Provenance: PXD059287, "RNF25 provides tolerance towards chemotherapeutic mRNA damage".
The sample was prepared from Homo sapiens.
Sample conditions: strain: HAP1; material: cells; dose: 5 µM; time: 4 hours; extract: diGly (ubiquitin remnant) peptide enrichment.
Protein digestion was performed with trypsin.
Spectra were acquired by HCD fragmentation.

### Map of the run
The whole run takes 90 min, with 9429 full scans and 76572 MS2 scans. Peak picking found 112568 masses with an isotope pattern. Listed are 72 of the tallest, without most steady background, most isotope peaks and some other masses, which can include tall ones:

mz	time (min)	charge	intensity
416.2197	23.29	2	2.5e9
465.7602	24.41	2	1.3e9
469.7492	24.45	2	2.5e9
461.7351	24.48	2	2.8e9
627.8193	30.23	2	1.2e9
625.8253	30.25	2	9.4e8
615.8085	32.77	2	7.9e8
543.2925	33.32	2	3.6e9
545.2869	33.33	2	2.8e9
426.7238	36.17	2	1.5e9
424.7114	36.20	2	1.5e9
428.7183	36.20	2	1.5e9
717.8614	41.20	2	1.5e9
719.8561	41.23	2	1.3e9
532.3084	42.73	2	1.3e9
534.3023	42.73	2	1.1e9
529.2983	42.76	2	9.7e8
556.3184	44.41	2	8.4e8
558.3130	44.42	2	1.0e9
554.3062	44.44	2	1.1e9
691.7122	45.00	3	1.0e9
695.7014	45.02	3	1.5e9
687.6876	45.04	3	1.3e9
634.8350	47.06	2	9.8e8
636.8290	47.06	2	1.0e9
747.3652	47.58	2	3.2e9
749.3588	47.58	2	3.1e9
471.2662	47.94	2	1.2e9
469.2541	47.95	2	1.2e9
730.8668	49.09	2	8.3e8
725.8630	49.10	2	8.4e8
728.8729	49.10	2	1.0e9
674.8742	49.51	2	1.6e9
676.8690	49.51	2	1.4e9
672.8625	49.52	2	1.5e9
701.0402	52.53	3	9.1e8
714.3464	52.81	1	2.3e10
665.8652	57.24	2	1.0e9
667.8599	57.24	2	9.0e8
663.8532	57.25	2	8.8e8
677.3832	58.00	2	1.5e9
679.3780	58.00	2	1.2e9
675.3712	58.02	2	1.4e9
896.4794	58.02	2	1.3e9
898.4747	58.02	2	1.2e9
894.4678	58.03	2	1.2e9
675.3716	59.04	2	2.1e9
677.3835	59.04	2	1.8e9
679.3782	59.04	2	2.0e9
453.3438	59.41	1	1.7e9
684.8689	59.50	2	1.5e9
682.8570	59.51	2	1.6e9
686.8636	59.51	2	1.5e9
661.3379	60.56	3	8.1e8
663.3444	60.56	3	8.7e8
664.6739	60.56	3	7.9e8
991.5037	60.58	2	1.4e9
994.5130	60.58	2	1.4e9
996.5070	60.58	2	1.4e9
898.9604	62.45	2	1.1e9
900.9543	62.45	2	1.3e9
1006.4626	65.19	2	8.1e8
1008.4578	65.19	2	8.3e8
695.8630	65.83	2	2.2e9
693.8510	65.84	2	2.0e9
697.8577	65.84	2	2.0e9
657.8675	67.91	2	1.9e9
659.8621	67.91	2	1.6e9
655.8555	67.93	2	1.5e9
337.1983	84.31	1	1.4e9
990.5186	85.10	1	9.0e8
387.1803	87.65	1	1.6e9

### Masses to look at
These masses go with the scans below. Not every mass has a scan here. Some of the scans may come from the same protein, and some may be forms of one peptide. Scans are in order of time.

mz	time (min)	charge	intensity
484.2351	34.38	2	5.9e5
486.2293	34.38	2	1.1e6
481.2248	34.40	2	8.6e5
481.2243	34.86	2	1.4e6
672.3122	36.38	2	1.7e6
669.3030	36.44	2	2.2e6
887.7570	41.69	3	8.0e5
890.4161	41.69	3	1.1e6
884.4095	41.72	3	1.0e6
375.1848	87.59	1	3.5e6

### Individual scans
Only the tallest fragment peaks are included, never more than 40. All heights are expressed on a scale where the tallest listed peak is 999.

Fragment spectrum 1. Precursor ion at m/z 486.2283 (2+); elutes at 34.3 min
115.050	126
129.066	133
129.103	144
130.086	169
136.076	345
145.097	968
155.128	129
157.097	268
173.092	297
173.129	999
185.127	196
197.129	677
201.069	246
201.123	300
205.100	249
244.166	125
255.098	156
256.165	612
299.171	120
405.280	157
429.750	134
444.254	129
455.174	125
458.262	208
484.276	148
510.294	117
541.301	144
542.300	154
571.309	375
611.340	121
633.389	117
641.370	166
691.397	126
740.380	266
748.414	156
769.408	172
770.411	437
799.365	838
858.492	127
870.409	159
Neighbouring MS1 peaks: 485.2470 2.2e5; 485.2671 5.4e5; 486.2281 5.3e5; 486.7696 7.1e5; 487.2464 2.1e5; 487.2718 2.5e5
Marked peaks: 145.10 a2+, 799.37 y6+, 256.17 y2+, 571.31 y5+, 173.09 b2+, 185.13 y1+, 870.41 y7+, 484.28 y4+
Plausible peptides:
  TAC[+125.0477]SLDAR[+10.0083] 90%
Source protein: NELL2-interacting cell ontogeny regulator 1 (NICOL1, Q5BLP8)

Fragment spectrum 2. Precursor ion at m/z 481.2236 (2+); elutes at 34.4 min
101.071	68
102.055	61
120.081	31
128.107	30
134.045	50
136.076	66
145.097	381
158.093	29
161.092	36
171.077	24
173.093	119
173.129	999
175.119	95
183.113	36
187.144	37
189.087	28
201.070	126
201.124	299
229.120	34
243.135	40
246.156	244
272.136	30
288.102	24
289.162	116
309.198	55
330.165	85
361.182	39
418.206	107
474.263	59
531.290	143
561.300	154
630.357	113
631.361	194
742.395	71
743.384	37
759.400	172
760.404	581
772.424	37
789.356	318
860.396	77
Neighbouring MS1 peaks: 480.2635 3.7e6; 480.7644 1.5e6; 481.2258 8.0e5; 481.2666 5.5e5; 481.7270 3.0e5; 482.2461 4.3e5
Compared with scan 1, this peptide measures about 10.01 Da lighter. Shared peaks include that scan's b2+. Shifted by that mass: that scan's y1+ to 175.12, y2+ to 246.16, y4+ to 474.26, y5+ to 561.30, y6+ to 789.36.
Marked peaks: 145.10 a2+, 789.36 y6+, 246.16 y2+, 561.30 y5+, 173.09 b2+, 175.12 y1+, 860.40 y7+, 474.26 y4+, 361.18 y3+, 158.09 y1-NH3+
Plausible peptides:
  TAC[+125.0477]SLDAR 90%
Source protein: NELL2-interacting cell ontogeny regulator 1 (NICOL1, Q5BLP8)
Probably co-isolated: SIEVIENR, charge 2, m/z 480.26; its peaks: 201.12 b2+, 289.16 y2+, 330.17 b3+, 418.21 y3+, 531.29 y4+, 630.36 y5+, 759.40 y6+

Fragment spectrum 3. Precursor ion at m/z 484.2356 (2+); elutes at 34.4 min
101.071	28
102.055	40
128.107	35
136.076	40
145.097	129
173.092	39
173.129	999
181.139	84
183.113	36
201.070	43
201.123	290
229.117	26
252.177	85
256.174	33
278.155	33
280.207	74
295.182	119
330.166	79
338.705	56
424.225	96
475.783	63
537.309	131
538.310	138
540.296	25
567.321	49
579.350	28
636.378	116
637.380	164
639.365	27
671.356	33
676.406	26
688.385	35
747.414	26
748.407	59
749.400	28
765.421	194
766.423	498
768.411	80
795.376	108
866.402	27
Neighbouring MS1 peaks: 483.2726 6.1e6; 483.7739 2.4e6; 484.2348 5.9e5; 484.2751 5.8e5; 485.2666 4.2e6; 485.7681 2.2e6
Relative to scan 2, this peptide measures about 6.02 Da heavier. Shared peaks include scan 2's b2+. Shifted by that mass: that scan's y1+ to 181.14, y2+ to 252.18, y5+ to 567.32, y6+ to 795.38.
Marked peaks: 145.10 a2+, 795.38 y6+, 252.18 y2+, 181.14 y1+, 567.32 y5+, 173.09 b2+
Plausible peptides:
  TAC[+125.0477]SLDAR[+6.0201] 85%
  another sequence or form 15%
Source protein: NELL2-interacting cell ontogeny regulator 1 (NICOL1, Q5BLP8)

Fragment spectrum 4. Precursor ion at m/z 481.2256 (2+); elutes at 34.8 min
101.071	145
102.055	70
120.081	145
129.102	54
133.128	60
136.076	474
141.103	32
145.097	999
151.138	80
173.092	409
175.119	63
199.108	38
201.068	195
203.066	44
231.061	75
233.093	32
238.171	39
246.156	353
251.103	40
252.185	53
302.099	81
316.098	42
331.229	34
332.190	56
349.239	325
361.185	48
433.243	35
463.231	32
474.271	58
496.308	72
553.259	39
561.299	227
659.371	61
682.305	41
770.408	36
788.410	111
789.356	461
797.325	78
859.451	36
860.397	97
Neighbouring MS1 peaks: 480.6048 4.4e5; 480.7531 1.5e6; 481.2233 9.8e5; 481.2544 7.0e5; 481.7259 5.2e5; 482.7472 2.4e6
The same precursor as scan 2 and at about the same time. Shared peaks include that scan's b2+, y1+, y2+, y3+, y4+, y5+, y6+ and y7+.
Marked peaks: 145.10 a2+, 789.36 y6+, 173.09 b2+, 246.16 y2+, 561.30 y5+, 860.40 y7+, 175.12 y1+, 474.27 y4+, 361.19 y3+, 316.10 C[+125.0477]S internal
Plausible peptides:
  TAC[+125.0477]SLDAR 90%
Source protein: NELL2-interacting cell ontogeny regulator 1 (NICOL1, Q5BLP8)

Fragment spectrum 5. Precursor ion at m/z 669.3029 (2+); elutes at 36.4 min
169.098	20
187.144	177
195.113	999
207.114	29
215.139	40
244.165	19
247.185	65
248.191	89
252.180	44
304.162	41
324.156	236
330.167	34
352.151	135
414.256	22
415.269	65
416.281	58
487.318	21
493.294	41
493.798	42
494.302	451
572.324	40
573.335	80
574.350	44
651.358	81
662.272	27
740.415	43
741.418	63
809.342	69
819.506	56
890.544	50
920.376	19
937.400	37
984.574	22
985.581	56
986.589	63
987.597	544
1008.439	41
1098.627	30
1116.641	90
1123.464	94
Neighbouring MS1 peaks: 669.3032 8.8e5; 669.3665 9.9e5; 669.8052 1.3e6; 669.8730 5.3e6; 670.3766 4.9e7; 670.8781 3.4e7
Marked peaks: 187.14 a2+, 1123.46 y9+, 809.34 y6+, 1008.44 y8+, 304.16 y2+, 215.14 b2+, 937.40 y7+, 330.17 b3+, 662.27 y5+, 920.38 y7-NH3+
Plausible peptides:
  TLDAQFENDER 90%
Source protein: Telomeric repeat-binding factor 1 (TERF1, P54274)

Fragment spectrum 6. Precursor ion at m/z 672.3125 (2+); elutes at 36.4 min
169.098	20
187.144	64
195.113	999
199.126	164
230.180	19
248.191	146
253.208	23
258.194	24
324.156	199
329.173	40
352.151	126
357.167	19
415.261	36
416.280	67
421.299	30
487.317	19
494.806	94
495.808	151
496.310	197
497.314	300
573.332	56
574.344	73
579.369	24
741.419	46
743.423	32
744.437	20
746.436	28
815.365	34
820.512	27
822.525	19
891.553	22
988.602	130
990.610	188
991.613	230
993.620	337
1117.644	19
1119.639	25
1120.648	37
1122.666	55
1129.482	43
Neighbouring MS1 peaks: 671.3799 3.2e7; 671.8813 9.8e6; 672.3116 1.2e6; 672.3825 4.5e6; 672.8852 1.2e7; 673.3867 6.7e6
Marked peaks: 187.14 a2+, 1129.48 y9+, 815.37 y6+
Plausible peptides:
  TLDAQFENDER[+6.0201] 45%
  another sequence or form 55%
Source protein: Telomeric repeat-binding factor 1 (TERF1, P54274), if the peptide is right

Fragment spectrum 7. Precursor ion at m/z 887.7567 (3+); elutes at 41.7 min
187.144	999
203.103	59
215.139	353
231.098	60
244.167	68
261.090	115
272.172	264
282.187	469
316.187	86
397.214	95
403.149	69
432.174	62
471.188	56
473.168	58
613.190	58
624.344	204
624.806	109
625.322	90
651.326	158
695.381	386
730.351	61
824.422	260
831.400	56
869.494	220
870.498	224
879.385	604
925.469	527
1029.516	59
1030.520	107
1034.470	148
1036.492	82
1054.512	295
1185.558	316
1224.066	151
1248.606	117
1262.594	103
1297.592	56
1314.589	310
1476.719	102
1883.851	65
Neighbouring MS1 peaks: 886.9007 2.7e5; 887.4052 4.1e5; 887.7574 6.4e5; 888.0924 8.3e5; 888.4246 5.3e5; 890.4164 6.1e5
Marked peaks: 187.14 a2+, 925.47 y8+, 282.19 y2+, 695.38 y6+, 215.14 b2+, 1185.56 y10+, 1314.59 y11+, 1054.51 y9+, 824.42 y7+, 624.34 y5+, 1224.07 y22++, 1248.61 b12+, 261.09 EM internal, 624.81 b12++, 1476.72 b14+, 397.21 y3+, 316.19 b3+, 1036.49 y9-H2O+, 1883.85 y17+, 432.17 TSQD internal, 730.35 b14-NH3++, 231.10 ET internal, 203.10 ET-CO internal, 471.19 PSGND internal
Plausible peptides:
  TITSQDK[+4.0251]PSGNDVEMETEANLDTR[+6.0201] 99%
Source protein: Telomeric repeat-binding factor 1 (TERF1, P54274)

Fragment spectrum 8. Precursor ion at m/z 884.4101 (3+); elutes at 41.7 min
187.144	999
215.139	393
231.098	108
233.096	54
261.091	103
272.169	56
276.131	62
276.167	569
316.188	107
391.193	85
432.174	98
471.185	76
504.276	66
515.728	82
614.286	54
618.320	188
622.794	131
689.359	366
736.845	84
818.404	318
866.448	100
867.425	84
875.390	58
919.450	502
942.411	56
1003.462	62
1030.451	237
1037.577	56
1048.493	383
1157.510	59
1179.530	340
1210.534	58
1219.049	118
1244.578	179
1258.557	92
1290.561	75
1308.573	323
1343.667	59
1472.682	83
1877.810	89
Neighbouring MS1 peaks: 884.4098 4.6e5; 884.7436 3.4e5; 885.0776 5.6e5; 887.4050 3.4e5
Against scan 7, the neutral mass is about 10.04 Da lighter. Shared peaks include that scan's b2+ and b3+. Shifted by that mass, divided by the ion's charge: that scan's y22++ to 1219.05.
Marked peaks: 187.14 a2+, 276.17 y2+, 919.45 y8+, 215.14 b2+, 1048.49 y9+, 689.36 y6+, 1179.53 y10+, 1308.57 y11+, 818.40 y7+, 618.32 y5+, 1244.58 b12+, 622.79 b12++, 1219.05 y22++, 231.10 ET internal, 316.19 b3+, 261.09 EM internal, 432.17 TSQD internal, 1877.81 y17+, 391.19 y3+, 736.85 b14++, 1472.68 b14+, 471.19 PSGND internal, 1290.56 y11-H2O+, 504.28 y4+, 1003.46 y18++, 1210.53 y22-NH3++, 614.29 b12-NH3++, 233.10 EM-CO internal
Plausible peptides:
  TITSQDKPSGNDVEMETEANLDTR 99%
Source protein: Telomeric repeat-binding factor 1 (TERF1, P54274)

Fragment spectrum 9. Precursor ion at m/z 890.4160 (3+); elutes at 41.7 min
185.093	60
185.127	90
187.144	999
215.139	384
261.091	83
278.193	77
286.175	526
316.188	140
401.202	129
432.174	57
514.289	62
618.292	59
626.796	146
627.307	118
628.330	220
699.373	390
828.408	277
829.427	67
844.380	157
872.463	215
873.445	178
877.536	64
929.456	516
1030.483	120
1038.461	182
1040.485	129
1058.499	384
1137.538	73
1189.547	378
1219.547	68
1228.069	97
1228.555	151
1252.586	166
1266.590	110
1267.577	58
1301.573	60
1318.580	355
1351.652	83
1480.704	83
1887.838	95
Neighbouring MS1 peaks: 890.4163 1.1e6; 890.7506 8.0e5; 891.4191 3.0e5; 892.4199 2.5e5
Relative to scan 8, this peptide measures about 18.02 Da heavier. Shared peaks include that scan's b2+ and b3+. Moved by the same mass, divided by the ion's charge: scan 8's y22++ to 1228.07.
Marked peaks: 187.14 a2+, 286.18 y2+, 929.46 y8+, 699.37 y6+, 1058.50 y9+, 215.14 b2+, 1189.55 y10+, 1318.58 y11+, 828.41 y7+, 628.33 y5+, 1252.59 b12+, 626.80 b12++, 316.19 b3+, 401.20 y3+, 1040.49 y9-H2O+, 1228.07 y22++, 1887.84 y17+, 185.13 y1+, 1351.65 b13+, 261.09 EM internal, 1480.70 b14+, 1219.55 y22-NH3++, 514.29 y4+, 185.09 PS internal, 1301.57 y11-NH3+, 618.29 b12-NH3++, 432.17 TSQD internal
Plausible peptides:
  TITSQDK[+8.0142]PSGNDVEMETEANLDTR[+10.0083] 99%
Source protein: Telomeric repeat-binding factor 1 (TERF1, P54274)

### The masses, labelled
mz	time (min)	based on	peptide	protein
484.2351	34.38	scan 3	TAC[+125.0477]SLDAR[+6.0201]	NICOL1
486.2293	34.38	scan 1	TAC[+125.0477]SLDAR[+10.0083]	NICOL1
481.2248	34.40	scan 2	TAC[+125.0477]SLDAR	NICOL1
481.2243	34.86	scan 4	TAC[+125.0477]SLDAR	NICOL1
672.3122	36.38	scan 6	TLDAQFENDER[+6.0201] (only a guess)	TERF1, if the peptide is right
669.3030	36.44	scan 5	TLDAQFENDER	TERF1
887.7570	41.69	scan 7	TITSQDK[+4.0251]PSGNDVEMETEANLDTR[+6.0201]	TERF1
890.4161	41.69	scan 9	TITSQDK[+8.0142]PSGNDVEMETEANLDTR[+10.0083]	TERF1
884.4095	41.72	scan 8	TITSQDKPSGNDVEMETEANLDTR	TERF1
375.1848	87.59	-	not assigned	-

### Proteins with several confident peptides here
- Scans 5, 7, 8 and 9: 2 peptides of Telomeric repeat-binding factor 1 (TERF1, P54274). These scans cover residues 137-147 and 271-294 of its 439 residues. Scan 6 may belong here too.